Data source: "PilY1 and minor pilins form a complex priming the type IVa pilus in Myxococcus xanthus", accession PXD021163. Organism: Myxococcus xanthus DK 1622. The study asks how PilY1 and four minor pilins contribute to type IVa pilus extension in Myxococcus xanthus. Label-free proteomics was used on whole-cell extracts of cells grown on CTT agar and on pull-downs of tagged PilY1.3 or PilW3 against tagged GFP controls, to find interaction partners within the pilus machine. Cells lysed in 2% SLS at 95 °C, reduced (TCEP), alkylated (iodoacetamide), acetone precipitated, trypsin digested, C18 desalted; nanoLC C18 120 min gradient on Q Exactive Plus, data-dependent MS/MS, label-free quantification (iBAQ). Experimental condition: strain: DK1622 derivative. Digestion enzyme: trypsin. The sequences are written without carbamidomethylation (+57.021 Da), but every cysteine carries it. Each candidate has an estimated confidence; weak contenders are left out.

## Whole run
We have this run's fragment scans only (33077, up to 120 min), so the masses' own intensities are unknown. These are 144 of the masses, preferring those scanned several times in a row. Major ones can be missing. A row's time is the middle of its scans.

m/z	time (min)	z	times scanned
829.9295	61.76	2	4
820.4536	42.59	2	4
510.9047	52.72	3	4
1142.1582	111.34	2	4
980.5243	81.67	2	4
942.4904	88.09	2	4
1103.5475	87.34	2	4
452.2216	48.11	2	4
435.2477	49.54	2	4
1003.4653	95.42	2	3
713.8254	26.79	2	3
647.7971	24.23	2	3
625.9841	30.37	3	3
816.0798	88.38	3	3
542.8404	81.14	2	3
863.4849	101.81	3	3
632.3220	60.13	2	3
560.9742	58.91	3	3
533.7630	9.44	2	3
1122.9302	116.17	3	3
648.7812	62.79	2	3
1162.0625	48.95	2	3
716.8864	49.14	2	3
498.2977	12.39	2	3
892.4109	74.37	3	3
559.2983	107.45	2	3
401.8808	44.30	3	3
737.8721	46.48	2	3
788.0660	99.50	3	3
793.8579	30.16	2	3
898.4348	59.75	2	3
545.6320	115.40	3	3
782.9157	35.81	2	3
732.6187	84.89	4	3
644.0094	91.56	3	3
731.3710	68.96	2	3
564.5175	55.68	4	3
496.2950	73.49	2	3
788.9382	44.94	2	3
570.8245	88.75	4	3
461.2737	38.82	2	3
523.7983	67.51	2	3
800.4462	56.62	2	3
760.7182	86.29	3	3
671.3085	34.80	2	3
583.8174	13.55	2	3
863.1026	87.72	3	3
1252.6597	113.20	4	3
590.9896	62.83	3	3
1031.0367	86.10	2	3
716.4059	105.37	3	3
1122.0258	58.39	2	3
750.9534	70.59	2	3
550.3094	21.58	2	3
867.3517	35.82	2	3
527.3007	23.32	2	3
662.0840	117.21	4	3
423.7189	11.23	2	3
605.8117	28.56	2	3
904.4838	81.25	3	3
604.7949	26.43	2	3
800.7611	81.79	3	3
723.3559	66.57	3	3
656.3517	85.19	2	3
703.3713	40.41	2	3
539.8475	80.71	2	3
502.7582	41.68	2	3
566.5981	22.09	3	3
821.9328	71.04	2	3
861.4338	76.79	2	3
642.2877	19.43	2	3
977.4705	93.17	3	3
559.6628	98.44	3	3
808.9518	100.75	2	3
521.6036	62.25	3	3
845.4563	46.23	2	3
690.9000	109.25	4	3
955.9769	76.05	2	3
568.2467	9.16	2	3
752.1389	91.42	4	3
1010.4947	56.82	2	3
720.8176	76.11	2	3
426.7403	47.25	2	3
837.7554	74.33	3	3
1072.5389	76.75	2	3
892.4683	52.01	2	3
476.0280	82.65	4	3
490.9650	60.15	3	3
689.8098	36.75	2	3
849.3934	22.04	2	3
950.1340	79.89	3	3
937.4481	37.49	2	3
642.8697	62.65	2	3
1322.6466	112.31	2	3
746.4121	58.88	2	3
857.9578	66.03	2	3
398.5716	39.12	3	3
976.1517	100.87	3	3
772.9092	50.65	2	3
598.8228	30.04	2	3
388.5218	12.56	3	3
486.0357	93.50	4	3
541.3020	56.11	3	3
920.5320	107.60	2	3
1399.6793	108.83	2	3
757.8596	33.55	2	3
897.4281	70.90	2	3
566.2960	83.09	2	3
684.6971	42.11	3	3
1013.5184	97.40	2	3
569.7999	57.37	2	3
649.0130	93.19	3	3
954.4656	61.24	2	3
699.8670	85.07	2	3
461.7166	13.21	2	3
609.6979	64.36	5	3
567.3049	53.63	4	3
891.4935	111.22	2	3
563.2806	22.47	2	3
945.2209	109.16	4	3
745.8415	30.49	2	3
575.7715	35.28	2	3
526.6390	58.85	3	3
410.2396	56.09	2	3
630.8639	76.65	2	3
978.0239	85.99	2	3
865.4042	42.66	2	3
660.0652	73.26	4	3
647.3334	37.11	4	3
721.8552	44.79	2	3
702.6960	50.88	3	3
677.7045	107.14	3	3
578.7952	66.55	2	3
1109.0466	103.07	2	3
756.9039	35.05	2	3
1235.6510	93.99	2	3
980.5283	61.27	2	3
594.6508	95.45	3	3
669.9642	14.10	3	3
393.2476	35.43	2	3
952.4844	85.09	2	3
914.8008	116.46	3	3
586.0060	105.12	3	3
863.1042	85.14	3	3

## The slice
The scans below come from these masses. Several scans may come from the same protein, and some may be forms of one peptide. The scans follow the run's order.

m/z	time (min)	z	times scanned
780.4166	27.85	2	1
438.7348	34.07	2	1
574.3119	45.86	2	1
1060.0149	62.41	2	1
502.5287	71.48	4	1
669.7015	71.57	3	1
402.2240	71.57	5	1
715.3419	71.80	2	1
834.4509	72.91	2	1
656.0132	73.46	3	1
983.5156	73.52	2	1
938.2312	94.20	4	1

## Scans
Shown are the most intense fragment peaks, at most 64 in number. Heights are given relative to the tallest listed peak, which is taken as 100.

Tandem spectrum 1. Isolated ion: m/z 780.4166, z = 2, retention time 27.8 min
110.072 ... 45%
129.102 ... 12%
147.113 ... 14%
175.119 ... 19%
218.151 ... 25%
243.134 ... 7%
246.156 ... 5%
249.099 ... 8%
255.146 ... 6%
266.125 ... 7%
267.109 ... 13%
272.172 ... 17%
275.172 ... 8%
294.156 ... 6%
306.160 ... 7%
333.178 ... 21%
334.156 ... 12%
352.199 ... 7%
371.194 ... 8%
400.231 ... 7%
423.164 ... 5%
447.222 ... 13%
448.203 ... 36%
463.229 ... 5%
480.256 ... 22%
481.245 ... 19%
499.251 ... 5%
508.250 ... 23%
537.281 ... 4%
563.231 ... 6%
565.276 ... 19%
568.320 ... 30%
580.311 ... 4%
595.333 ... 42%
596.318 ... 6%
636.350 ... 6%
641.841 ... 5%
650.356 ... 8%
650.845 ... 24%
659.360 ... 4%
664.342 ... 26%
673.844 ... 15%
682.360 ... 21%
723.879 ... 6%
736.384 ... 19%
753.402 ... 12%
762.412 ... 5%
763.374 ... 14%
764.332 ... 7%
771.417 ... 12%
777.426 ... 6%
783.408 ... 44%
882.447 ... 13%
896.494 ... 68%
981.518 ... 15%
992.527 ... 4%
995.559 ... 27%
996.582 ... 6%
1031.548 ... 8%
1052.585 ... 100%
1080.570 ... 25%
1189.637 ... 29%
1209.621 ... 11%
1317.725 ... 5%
Fragment matches: 110.072 -> immonium H | 175.119 -> y1 | 243.134 -> b2 | 255.146 -> y2-17 | 266.125 -> QH internal | 272.172 -> y2 | 294.156 -> HGV internal | 333.178 -> y7-17^2 | 371.194 -> b3 | 400.231 -> y4 | 480.256 -> a4 | 508.250 -> b4 | 537.281 -> a5 | 565.276 -> b5 | 568.320 -> y6 | 595.333 -> y12^2 | 636.350 -> a6 | 650.356 -> y13-18^2 | 650.845 -> y13-17^2 | 659.360 -> y13^2 | 664.342 -> b6 | 682.360 -> y7 | 723.879 -> y14^2 | 771.417 -> precursor-18^2 | 777.426 -> b7 | 783.408 -> y8 | 896.494 -> y9 | 992.527 -> b9 | 995.559 -> y10 | 1052.585 -> y11 | 1189.637 -> y12 | 1317.725 -> y13
Ranked matches: {"LEQHGVLTNPAGAPR": 0.99}
From: L-allo-threonine aldolase (MXAN_1432, Q1DCD4)
Looks chimeric with: LTHEVVEHLQEAR/2 at m/z 780.91, with 246.156 -> y2 | 352.199 -> b3 | 481.245 -> b4 | 580.311 -> b5 | 753.402 -> y6 | 882.447 -> y7 | 981.518 -> y8 | 1209.621 -> y10

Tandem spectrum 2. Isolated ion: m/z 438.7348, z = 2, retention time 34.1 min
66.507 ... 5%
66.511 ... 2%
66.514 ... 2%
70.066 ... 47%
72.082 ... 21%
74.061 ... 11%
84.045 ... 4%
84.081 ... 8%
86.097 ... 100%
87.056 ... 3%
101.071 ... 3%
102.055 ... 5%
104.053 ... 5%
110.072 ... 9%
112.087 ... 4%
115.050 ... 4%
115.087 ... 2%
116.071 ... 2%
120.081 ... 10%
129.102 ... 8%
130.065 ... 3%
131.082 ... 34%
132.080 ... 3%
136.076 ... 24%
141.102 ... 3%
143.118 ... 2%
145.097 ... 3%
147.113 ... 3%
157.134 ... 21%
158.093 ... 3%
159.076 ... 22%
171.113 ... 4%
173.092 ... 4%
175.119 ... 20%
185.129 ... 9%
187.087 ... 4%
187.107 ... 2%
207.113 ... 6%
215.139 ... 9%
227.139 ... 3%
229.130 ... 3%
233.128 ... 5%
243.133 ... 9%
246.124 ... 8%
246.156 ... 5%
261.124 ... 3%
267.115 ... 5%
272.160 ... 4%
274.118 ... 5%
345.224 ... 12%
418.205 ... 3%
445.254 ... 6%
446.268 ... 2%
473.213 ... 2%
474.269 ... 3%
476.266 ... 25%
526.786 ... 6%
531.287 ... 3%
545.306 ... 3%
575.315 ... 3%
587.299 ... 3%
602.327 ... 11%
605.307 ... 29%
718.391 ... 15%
Fragment matches: 72.082 -> immonium V | 84.045 -> immonium E-18 | 86.097 -> immonium L/I | 102.055 -> immonium E | 104.053 -> immonium M | 112.087 -> immonium R-17 | 131.082 -> a2 | 143.118 -> VA-28 internal | 157.134 -> AL-28 internal | 158.093 -> y1-17 | 159.076 -> b2 | 171.113 -> VA internal | 175.119 -> y1 | 185.129 -> AL internal | 215.139 -> LE-28 internal | 229.130 -> y2-17 | 243.133 -> LE internal | 246.156 -> y2 | 272.160 -> b3 | 345.224 -> y3 | 476.266 -> y4 | 587.299 -> y5-18 | 605.307 -> y5 | 718.391 -> y6
Ranked matches: {"SALEMVAR": 0.99}
From: L-allo-threonine aldolase (MXAN_1432, Q1DCD4)

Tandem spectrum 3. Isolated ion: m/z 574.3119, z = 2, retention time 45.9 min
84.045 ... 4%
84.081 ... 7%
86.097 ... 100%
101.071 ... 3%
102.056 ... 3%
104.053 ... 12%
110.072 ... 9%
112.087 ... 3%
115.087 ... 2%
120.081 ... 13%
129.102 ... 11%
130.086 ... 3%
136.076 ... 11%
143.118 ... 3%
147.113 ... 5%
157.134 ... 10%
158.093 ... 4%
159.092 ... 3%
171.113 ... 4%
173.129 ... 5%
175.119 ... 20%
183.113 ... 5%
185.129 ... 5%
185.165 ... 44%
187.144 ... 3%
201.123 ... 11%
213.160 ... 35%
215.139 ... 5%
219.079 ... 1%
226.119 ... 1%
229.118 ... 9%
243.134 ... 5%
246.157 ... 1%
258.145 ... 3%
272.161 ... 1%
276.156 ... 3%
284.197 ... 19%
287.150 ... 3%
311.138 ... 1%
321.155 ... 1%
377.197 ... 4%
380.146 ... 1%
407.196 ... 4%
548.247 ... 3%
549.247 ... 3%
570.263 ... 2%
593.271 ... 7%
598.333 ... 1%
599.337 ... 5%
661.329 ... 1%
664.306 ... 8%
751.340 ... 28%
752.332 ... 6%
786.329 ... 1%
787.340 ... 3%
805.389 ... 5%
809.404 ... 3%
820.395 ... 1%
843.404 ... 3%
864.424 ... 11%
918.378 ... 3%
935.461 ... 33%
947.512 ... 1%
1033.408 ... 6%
Fragment matches: 84.045 -> immonium E-18 | 86.097 -> immonium L/I | 102.056 -> immonium E | 104.053 -> immonium M | 112.087 -> immonium R-17 | 143.118 -> VA-28 internal | 157.134 -> AL-28 internal | 158.093 -> y1-17 | 171.113 -> VA internal | 173.129 -> LS-28 internal | 175.119 -> y1 | 183.113 -> LS-18 internal | 185.129 -> AL internal | 185.165 -> a2 | 201.123 -> LS internal | 213.160 -> b2 | 246.157 -> y2 | 272.161 -> ALS internal | 284.197 -> b3 | 377.197 -> y3 | 593.271 -> y5 | 664.306 -> y6 | 751.340 -> y7 | 864.424 -> y8 | 935.461 -> y9
Ranked matches: {"LVALSASEMAR": 0.99}
From: dolichyl-phosphate beta-glucosyltransferase (MXAN_5335, Q1D1I8)

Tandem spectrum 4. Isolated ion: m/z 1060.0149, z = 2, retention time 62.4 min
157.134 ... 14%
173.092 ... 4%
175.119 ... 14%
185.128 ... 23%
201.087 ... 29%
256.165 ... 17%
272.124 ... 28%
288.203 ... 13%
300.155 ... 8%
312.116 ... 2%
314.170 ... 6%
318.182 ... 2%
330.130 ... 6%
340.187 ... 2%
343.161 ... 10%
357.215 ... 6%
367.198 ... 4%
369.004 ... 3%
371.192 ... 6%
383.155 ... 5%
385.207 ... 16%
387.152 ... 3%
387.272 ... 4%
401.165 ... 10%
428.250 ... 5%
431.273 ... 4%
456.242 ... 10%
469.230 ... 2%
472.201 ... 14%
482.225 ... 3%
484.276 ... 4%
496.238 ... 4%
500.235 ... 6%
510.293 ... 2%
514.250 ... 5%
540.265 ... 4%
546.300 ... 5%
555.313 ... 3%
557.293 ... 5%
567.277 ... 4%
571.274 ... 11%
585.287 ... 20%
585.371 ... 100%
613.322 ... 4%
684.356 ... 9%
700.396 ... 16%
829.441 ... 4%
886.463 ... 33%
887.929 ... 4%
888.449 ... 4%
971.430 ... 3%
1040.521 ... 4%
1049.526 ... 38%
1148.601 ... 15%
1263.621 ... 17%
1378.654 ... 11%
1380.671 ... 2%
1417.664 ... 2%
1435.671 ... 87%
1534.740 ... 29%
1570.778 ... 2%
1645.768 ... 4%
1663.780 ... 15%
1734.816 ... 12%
Fragment matches: 157.134 -> a2 | 173.092 -> AE-28 internal | 175.119 -> y1 | 185.128 -> b2 | 201.087 -> AE internal | 256.165 -> b3 | 272.124 -> AEA internal | 288.203 -> y2 | 300.155 -> AEV internal | 312.116 -> EAE-18 internal | 314.170 -> IAE internal | 330.130 -> EAE internal | 357.215 -> a4 | 367.198 -> b4-18 | 385.207 -> b4 | 387.152 -> VGDD internal | 387.272 -> y3 | 401.165 -> AEAE internal | 428.250 -> a5 | 456.242 -> b5 | 557.293 -> a6 | 567.277 -> b6-18 | 585.287 -> b6 | 585.371 -> y5 | 684.356 -> b7 | 700.396 -> y6 | 829.441 -> y7 | 886.463 -> y8 | 971.430 -> b10 | 1049.526 -> y9 | 1148.601 -> y10 | 1263.621 -> y11 | 1378.654 -> y12 | 1417.664 -> y13-18 | 1435.671 -> y13 | 1534.740 -> y14 | 1645.768 -> y15-18 | 1663.780 -> y15 | 1734.816 -> y16
Ranked matches: {"AIAEAEVGDDVYGEDPTVLR": 0.99}
From: L-allo-threonine aldolase (MXAN_1432, Q1DCD4)

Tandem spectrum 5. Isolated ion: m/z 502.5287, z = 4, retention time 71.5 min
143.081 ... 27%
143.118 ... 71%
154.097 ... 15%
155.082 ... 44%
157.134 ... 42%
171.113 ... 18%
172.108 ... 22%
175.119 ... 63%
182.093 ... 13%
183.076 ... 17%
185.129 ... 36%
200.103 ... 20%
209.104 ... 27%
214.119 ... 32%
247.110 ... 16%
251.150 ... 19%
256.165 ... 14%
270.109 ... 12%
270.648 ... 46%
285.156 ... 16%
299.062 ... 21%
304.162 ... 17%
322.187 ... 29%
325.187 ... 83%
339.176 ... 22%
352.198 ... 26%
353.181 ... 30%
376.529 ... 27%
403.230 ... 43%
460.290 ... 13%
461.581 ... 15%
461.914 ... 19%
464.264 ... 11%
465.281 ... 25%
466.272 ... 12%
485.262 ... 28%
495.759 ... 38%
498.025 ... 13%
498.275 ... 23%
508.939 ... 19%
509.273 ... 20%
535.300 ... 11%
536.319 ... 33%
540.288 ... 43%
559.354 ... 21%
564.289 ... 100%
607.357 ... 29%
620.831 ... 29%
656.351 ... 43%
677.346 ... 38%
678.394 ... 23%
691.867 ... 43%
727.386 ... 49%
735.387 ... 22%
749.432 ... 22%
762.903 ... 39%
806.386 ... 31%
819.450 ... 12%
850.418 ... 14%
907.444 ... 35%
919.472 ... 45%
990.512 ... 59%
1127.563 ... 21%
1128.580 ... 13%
Fragment matches: 143.081 -> AA internal | 143.118 -> GI-28 internal | 157.134 -> LA-28 internal | 171.113 -> GI internal | 172.108 -> a2 | 175.119 -> y1 | 182.093 -> b2-18 | 183.076 -> b2-17 | 185.129 -> LA internal | 200.103 -> b2 | 209.104 -> HA internal | 214.119 -> AAA internal | 251.150 -> LH internal | 256.165 -> LAA internal | 270.648 -> y4^2 | 285.156 -> AAAA internal | 304.162 -> y2 | 322.187 -> ALH internal | 339.176 -> y5^2 | 352.198 -> b4-18 | 353.181 -> b4-17 | 376.529 -> y9^3 | 403.230 -> y3 | 461.581 -> y12^3 | 461.914 -> y12^3 13C | 465.281 -> b5-18 | 485.262 -> y13^3 | 495.759 -> y8^2 | 498.025 -> precursor-18^4 | 498.275 -> precursor-17^4 | 508.939 -> y14^3 | 509.273 -> y14^3 13C | 536.319 -> b6-18 | 540.288 -> y4 | 564.289 -> y9^2 | 607.357 -> b7-18 | 620.831 -> y10^2 | 656.351 -> y11^2 | 677.346 -> y5 | 678.394 -> b8-18 | 691.867 -> y12^2 | 727.386 -> y13^2 | 749.432 -> b9-18 | 762.903 -> y14^2 | 806.386 -> y6 | 819.450 -> y15^2 | 919.472 -> y7 | 990.512 -> y8 | 1127.563 -> y9
Ranked matches: {"QAGILAAAALHALEHHVER": 0.99}
From: L-allo-threonine aldolase (MXAN_1432, Q1DCD4)

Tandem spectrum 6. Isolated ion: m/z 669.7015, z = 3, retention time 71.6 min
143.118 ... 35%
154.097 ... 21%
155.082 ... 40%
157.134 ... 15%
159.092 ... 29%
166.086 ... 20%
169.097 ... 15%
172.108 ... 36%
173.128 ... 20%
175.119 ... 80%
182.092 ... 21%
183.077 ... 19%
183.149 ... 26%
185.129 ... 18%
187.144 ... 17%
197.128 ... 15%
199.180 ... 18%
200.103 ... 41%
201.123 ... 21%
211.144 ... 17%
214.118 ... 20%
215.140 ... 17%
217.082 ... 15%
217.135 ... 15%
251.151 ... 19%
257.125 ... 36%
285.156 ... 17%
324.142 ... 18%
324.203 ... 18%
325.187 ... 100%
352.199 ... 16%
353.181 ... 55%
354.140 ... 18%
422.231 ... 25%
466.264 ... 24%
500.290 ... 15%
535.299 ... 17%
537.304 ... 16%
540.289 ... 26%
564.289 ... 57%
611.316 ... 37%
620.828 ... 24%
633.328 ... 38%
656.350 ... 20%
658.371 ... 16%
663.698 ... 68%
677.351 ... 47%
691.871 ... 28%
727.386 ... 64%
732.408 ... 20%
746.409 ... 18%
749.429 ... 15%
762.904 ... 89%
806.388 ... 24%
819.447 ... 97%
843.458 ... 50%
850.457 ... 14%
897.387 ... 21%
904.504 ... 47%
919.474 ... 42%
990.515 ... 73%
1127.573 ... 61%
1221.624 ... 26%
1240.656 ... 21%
Same neutral mass as scan 5, at another charge and at about the same time. Shared peaks include scan 5's y9, y9^2, y10^2, y11^2, y12^2, y13^2, y14^2 and y15^2.
Fragment matches: 157.134 -> LA-28 internal | 172.108 -> a2 | 175.119 -> y1 | 182.092 -> b2-18 | 183.077 -> b2-17 | 185.129 -> LA internal | 200.103 -> b2 | 214.118 -> AAA internal | 251.151 -> LH internal | 257.125 -> b3 | 285.156 -> AAAA internal | 352.199 -> b4-18 | 353.181 -> b4-17 | 466.264 -> b5-17 | 500.290 -> b11-18^2 | 537.304 -> b6-17 | 540.289 -> y4 | 564.289 -> y9^2 | 620.828 -> y10^2 | 656.350 -> y11^2 | 663.698 -> precursor-18^3 | 677.351 -> y5 | 691.871 -> y12^2 | 727.386 -> y13^2 | 749.429 -> b9-18 | 762.904 -> y14^2 | 806.388 -> y6 | 819.447 -> y15^2 | 843.458 -> b17-18^2 | 904.504 -> y17^2 | 919.474 -> y7 | 990.515 -> y8 | 1127.573 -> y9 | 1240.656 -> y10
Ranked matches: {"QAGILAAAALHALEHHVER": 0.99}
From: L-allo-threonine aldolase (MXAN_1432, Q1DCD4)

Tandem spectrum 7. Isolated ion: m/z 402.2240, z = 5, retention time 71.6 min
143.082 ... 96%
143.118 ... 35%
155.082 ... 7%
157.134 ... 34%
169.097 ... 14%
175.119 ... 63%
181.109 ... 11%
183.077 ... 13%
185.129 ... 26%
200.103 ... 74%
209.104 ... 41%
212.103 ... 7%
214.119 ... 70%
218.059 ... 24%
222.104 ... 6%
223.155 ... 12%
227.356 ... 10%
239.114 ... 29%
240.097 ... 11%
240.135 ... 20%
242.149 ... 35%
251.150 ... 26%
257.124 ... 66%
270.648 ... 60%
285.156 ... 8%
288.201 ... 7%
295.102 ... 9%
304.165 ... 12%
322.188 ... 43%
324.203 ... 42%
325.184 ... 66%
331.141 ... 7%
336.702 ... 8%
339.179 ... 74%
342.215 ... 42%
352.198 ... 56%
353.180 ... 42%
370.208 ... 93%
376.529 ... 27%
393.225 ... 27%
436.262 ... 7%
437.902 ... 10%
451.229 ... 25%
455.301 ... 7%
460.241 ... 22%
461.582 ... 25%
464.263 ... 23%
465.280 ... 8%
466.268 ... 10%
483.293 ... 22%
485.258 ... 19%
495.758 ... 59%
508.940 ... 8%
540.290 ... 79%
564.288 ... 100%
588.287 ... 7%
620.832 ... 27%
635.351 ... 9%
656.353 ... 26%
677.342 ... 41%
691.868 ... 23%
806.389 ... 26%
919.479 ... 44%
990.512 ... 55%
The same neutral mass as scan 6, at another charge and at about the same time. Shared peaks include that scan's y5, y6, y7, y8, y9^2, y10^2, y11^2 and y12^2.
Fragment matches: 143.082 -> AA internal | 157.134 -> LA-28 internal | 175.119 -> y1 | 181.109 -> HA-28 internal | 183.077 -> b2-17 | 185.129 -> LA internal | 200.103 -> b2 | 209.104 -> HA internal | 214.119 -> AAA internal | 223.155 -> LH-28 internal | 239.114 -> b3-18 | 240.097 -> b3-17 | 242.149 -> AGI internal | 251.150 -> LH internal | 257.124 -> b3 | 270.648 -> y4^2 | 285.156 -> AAAA internal | 304.165 -> y2 | 322.188 -> ALH internal | 339.179 -> y5^2 | 342.215 -> a4 | 352.198 -> b4-18 | 353.180 -> b4-17 | 370.208 -> b4 | 376.529 -> y9^3 | 393.225 -> AALH internal | 437.902 -> y11^3 | 451.229 -> HALE internal | 455.301 -> a5 | 460.241 -> y7^2 | 461.582 -> y12^3 | 465.280 -> b5-18 | 466.268 -> b5-17 | 483.293 -> b5 | 485.258 -> y13^3 | 495.758 -> y8^2 | 508.940 -> y14^3 | 540.290 -> y4 | 564.288 -> y9^2 | 620.832 -> y10^2 | 656.353 -> y11^2 | 677.342 -> y5 | 691.868 -> y12^2 | 806.389 -> y6 | 919.479 -> y7 | 990.512 -> y8
Ranked matches: {"QAGILAAAALHALEHHVER": 0.99}
From: L-allo-threonine aldolase (MXAN_1432, Q1DCD4)

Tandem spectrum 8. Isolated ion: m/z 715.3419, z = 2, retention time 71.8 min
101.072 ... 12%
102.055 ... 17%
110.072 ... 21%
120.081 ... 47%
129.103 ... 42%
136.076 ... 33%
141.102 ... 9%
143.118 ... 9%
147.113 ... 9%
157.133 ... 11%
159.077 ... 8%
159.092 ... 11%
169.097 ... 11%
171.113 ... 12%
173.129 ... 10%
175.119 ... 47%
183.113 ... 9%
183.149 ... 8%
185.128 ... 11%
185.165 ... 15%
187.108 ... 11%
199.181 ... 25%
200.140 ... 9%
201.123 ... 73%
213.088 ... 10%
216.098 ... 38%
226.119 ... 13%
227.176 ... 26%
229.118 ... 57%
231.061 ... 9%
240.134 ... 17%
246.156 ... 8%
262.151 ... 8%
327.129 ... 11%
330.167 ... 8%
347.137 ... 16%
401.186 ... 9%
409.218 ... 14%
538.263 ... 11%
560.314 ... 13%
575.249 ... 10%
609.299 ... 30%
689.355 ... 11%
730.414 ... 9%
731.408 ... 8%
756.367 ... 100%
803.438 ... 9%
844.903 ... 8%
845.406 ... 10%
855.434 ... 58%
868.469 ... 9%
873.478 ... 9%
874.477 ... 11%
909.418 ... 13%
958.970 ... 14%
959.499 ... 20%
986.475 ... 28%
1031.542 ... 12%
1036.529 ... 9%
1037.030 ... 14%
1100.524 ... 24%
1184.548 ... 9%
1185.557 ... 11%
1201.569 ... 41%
Fragment matches: 102.055 -> immonium E | 120.081 -> immonium F | 175.119 -> y1 | 201.123 -> a2 | 216.098 -> TN internal | 229.118 -> b2 | 262.151 -> y2 | 330.167 -> b3 | 347.137 -> TNM internal | 409.218 -> y3 | 538.263 -> y4 | 575.249 -> b5 | 609.299 -> y5 | 756.367 -> y6 | 855.434 -> y7 | 986.475 -> y8 | 1100.524 -> y9 | 1184.548 -> y10-17 | 1185.557 -> y10-17 13C | 1201.569 -> y10
Ranked matches: {"VETNMVFAEFSR": 0.99}
From: L-allo-threonine aldolase (MXAN_1432, Q1DCD4)

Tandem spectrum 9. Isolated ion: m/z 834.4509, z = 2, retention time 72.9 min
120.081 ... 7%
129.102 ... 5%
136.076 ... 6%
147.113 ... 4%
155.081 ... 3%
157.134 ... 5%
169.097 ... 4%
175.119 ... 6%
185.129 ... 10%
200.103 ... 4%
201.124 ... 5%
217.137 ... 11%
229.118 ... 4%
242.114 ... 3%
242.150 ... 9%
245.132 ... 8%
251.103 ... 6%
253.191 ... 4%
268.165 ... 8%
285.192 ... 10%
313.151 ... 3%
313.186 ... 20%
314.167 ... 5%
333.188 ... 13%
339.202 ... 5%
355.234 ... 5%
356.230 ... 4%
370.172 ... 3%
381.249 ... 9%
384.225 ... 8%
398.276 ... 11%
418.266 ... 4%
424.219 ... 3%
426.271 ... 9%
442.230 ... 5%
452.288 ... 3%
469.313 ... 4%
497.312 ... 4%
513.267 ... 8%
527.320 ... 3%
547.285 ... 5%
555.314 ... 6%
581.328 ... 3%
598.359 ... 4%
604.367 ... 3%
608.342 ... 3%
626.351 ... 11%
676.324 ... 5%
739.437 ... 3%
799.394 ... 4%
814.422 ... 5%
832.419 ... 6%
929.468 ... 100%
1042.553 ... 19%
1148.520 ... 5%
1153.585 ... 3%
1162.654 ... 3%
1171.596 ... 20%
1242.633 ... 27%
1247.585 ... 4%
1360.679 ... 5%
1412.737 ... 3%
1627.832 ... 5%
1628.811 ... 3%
Fragment matches: 155.081 -> PG internal | 157.134 -> a2 | 175.119 -> y1 | 185.129 -> b2 | 200.103 -> AAG internal | 201.124 -> VE-28 internal | 229.118 -> VE internal | 242.150 -> AGL internal | 268.165 -> LPG internal | 285.192 -> a4 | 313.186 -> b4 | 333.188 -> y3 | 398.276 -> a5 | 426.271 -> b5 | 469.313 -> a6 | 497.312 -> b6 | 513.267 -> y10-17^2 | 547.285 -> y5 | 598.359 -> a7 | 608.342 -> b7-18 | 626.351 -> b7 | 676.324 -> y6 | 739.437 -> b8 | 832.419 -> y8 | 929.468 -> y9 | 1042.553 -> y10 | 1153.585 -> y11-18 | 1171.596 -> y11 | 1242.633 -> y12 | 1412.737 -> y14
Ranked matches: {"LAAGLAELPGVEVDASR": 0.99}
From: L-allo-threonine aldolase (MXAN_1432, Q1DCD4)

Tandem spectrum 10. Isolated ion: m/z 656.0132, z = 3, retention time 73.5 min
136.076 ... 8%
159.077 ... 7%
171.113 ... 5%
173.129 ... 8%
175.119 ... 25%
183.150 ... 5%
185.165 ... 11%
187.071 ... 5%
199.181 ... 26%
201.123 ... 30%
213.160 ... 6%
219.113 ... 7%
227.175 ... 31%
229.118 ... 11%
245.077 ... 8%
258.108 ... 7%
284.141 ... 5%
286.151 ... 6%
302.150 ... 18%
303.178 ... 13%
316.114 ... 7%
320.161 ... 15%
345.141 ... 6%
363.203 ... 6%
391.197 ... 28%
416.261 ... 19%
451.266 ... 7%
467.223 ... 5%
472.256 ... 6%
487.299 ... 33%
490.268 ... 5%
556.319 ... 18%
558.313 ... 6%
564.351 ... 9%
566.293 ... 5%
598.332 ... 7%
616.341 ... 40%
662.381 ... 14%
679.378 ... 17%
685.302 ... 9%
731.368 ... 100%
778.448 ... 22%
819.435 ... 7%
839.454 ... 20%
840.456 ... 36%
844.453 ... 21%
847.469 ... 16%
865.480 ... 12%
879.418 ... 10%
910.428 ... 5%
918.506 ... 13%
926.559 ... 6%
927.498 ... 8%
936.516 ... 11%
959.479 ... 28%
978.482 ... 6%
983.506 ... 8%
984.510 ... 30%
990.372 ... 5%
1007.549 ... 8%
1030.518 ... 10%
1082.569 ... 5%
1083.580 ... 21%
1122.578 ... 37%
Fragment matches: 159.077 -> SA internal | 173.129 -> VT-28 internal | 175.119 -> y1 | 185.165 -> a2 | 187.071 -> AD internal | 201.123 -> VT internal | 213.160 -> b2 | 229.118 -> LD internal | 245.077 -> DE internal | 258.108 -> AAD internal | 286.151 -> y2-17 | 303.178 -> y2 | 316.114 -> DEA internal | 345.141 -> SAAD internal | 416.261 -> y3 | 451.266 -> b4 | 467.223 -> THLD internal | 487.299 -> y4 | 564.351 -> b5 | 598.332 -> y5-18 | 616.341 -> y5 | 679.378 -> b6 | 731.368 -> y6 | 778.448 -> b7 | 844.453 -> y7 | 847.469 -> b8-18 | 865.480 -> b8 | 918.506 -> b9-18 | 936.516 -> b9 | 959.479 -> y8 | 1007.549 -> b10 | 1030.518 -> y9 | 1122.578 -> b11
Ranked matches: {"LVTHLDVSAADIDEALQR": 0.99}
From: L-allo-threonine aldolase (MXAN_1432, Q1DCD4)

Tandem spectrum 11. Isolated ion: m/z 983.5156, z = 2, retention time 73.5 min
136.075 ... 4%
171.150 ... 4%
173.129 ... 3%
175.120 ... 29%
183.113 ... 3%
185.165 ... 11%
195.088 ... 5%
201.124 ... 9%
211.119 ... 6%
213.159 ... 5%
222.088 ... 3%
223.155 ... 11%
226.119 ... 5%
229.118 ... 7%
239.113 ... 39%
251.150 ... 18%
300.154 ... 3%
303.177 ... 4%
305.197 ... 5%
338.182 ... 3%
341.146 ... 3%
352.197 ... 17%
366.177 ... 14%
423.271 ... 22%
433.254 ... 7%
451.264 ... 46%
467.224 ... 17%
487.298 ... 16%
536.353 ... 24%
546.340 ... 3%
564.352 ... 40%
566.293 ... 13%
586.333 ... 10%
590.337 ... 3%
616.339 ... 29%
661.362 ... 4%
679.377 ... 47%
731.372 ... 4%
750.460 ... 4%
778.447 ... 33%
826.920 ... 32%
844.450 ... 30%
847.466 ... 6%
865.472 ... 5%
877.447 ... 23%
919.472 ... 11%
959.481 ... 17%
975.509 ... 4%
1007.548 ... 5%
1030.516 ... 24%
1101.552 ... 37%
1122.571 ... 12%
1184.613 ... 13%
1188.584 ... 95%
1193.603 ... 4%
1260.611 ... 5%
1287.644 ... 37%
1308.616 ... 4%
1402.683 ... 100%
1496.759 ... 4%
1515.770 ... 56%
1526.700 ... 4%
Same neutral mass as scan 10, at another charge and at about the same time. The peaks in common include scan 10's y1, y2, y4, y5, y6, y7, y8 and y9.
Fragment matches: 173.129 -> VT-28 internal | 175.120 -> y1 | 183.113 -> VT-18 internal | 185.165 -> a2 | 201.124 -> VT internal | 211.119 -> TH-28 internal | 213.159 -> b2 | 223.155 -> HL-28 internal | 229.118 -> LD internal | 239.113 -> TH internal | 251.150 -> HL internal | 300.154 -> ADI internal | 303.177 -> y2 | 338.182 -> VTH internal | 352.197 -> THL internal | 366.177 -> HLD internal | 423.271 -> a4 | 433.254 -> b4-18 | 451.264 -> b4 | 467.224 -> THLD internal | 487.298 -> y4 | 536.353 -> a5 | 546.340 -> b5-18 | 564.352 -> b5 | 616.339 -> y5 | 661.362 -> b6-18 | 679.377 -> b6 | 731.372 -> y6 | 778.447 -> b7 | 826.920 -> y15^2 | 844.450 -> y7 | 847.466 -> b8-18 | 865.472 -> b8 | 877.447 -> y16^2 | 959.481 -> y8 | 1007.548 -> b10 | 1030.516 -> y9 | 1101.552 -> y10 | 1122.571 -> b11 | 1188.584 -> y11 | 1287.644 -> y12 | 1402.683 -> y13 | 1515.770 -> y14
Ranked matches: {"LVTHLDVSAADIDEALQR": 0.99}
From: L-allo-threonine aldolase (MXAN_1432, Q1DCD4)

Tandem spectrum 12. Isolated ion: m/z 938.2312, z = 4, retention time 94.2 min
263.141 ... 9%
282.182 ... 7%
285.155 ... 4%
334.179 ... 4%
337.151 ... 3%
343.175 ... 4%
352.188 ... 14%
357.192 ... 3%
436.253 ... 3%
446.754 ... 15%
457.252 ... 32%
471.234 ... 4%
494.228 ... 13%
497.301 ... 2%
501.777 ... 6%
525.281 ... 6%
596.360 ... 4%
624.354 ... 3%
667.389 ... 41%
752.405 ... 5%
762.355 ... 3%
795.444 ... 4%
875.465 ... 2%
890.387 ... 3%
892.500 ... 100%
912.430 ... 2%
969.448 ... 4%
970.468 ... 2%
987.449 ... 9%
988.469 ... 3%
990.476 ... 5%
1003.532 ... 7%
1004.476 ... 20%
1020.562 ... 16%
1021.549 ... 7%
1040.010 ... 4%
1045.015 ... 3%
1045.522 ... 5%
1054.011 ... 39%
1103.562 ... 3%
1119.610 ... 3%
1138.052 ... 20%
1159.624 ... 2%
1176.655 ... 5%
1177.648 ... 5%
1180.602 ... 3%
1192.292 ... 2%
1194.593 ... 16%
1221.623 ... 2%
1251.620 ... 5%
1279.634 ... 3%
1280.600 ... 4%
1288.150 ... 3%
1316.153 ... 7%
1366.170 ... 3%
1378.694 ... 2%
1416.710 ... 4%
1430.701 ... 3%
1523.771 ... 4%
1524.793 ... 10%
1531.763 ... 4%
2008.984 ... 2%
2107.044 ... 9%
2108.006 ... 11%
Fragment matches: 282.182 -> PAL internal | 285.155 -> GVQ internal | 343.175 -> y3-17 | 357.192 -> LWG internal | 436.253 -> PQPL internal | 446.754 -> y8^2 | 457.252 -> y4 | 471.234 -> WGVQ internal | 525.281 -> PALWG internal | 624.354 -> PALWGV internal | 667.389 -> y6 | 795.444 -> y7 | 875.465 -> y8-17 | 892.500 -> y8 | 1003.532 -> y9-17 | 1004.476 -> b20^2 | 1020.562 -> y9 | 1045.015 -> b21-18^2 | 1045.522 -> b21-18^2 13C | 1054.011 -> b21^2 | 1138.052 -> b23^2 | 1159.624 -> y11-17 | 1176.655 -> y11 | 1194.593 -> b24^2 | 1280.600 -> b13 | 1316.153 -> b26^2 | 1523.771 -> y29-18^2
Ranked matches: {"AGDEVLTEAGSHILHYEGGAVPALWGVQPQPLPGQR": 0.90}
From: L-allo-threonine aldolase (MXAN_1432, Q1DCD4)

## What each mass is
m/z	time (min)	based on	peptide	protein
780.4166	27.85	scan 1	LEQHGVLTNPAGAPR	L-allo-threonine aldolase (Q1DCD4)
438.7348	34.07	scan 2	SALEMVAR	L-allo-threonine aldolase (Q1DCD4)
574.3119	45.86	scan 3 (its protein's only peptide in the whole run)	LVALSASEMAR	dolichyl-phosphate beta-glucosyltransferase (Q1D1I8) (rests on one peptide)
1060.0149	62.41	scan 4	AIAEAEVGDDVYGEDPTVLR	L-allo-threonine aldolase (Q1DCD4)
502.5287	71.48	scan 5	QAGILAAAALHALEHHVER	L-allo-threonine aldolase (Q1DCD4)
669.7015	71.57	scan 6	QAGILAAAALHALEHHVER	L-allo-threonine aldolase (Q1DCD4)
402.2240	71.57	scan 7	QAGILAAAALHALEHHVER	L-allo-threonine aldolase (Q1DCD4)
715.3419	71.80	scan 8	VETNMVFAEFSR	L-allo-threonine aldolase (Q1DCD4)
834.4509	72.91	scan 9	LAAGLAELPGVEVDASR	L-allo-threonine aldolase (Q1DCD4)
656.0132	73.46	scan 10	LVTHLDVSAADIDEALQR	L-allo-threonine aldolase (Q1DCD4)
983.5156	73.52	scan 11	LVTHLDVSAADIDEALQR	L-allo-threonine aldolase (Q1DCD4)
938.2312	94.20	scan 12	AGDEVLTEAGSHILHYEGGAVPALWGVQPQPLPGQR	L-allo-threonine aldolase (Q1DCD4)

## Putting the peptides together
- Scans 1, 2, 4, 5, 6, 7, 8, 9, 10, 11 and 12: 8 peptides of L-allo-threonine aldolase (MXAN_1432, Q1DCD4). These scans cover residues 21-40, 74-109, 234-252, 263-314 and 318-335 of its 341 residues.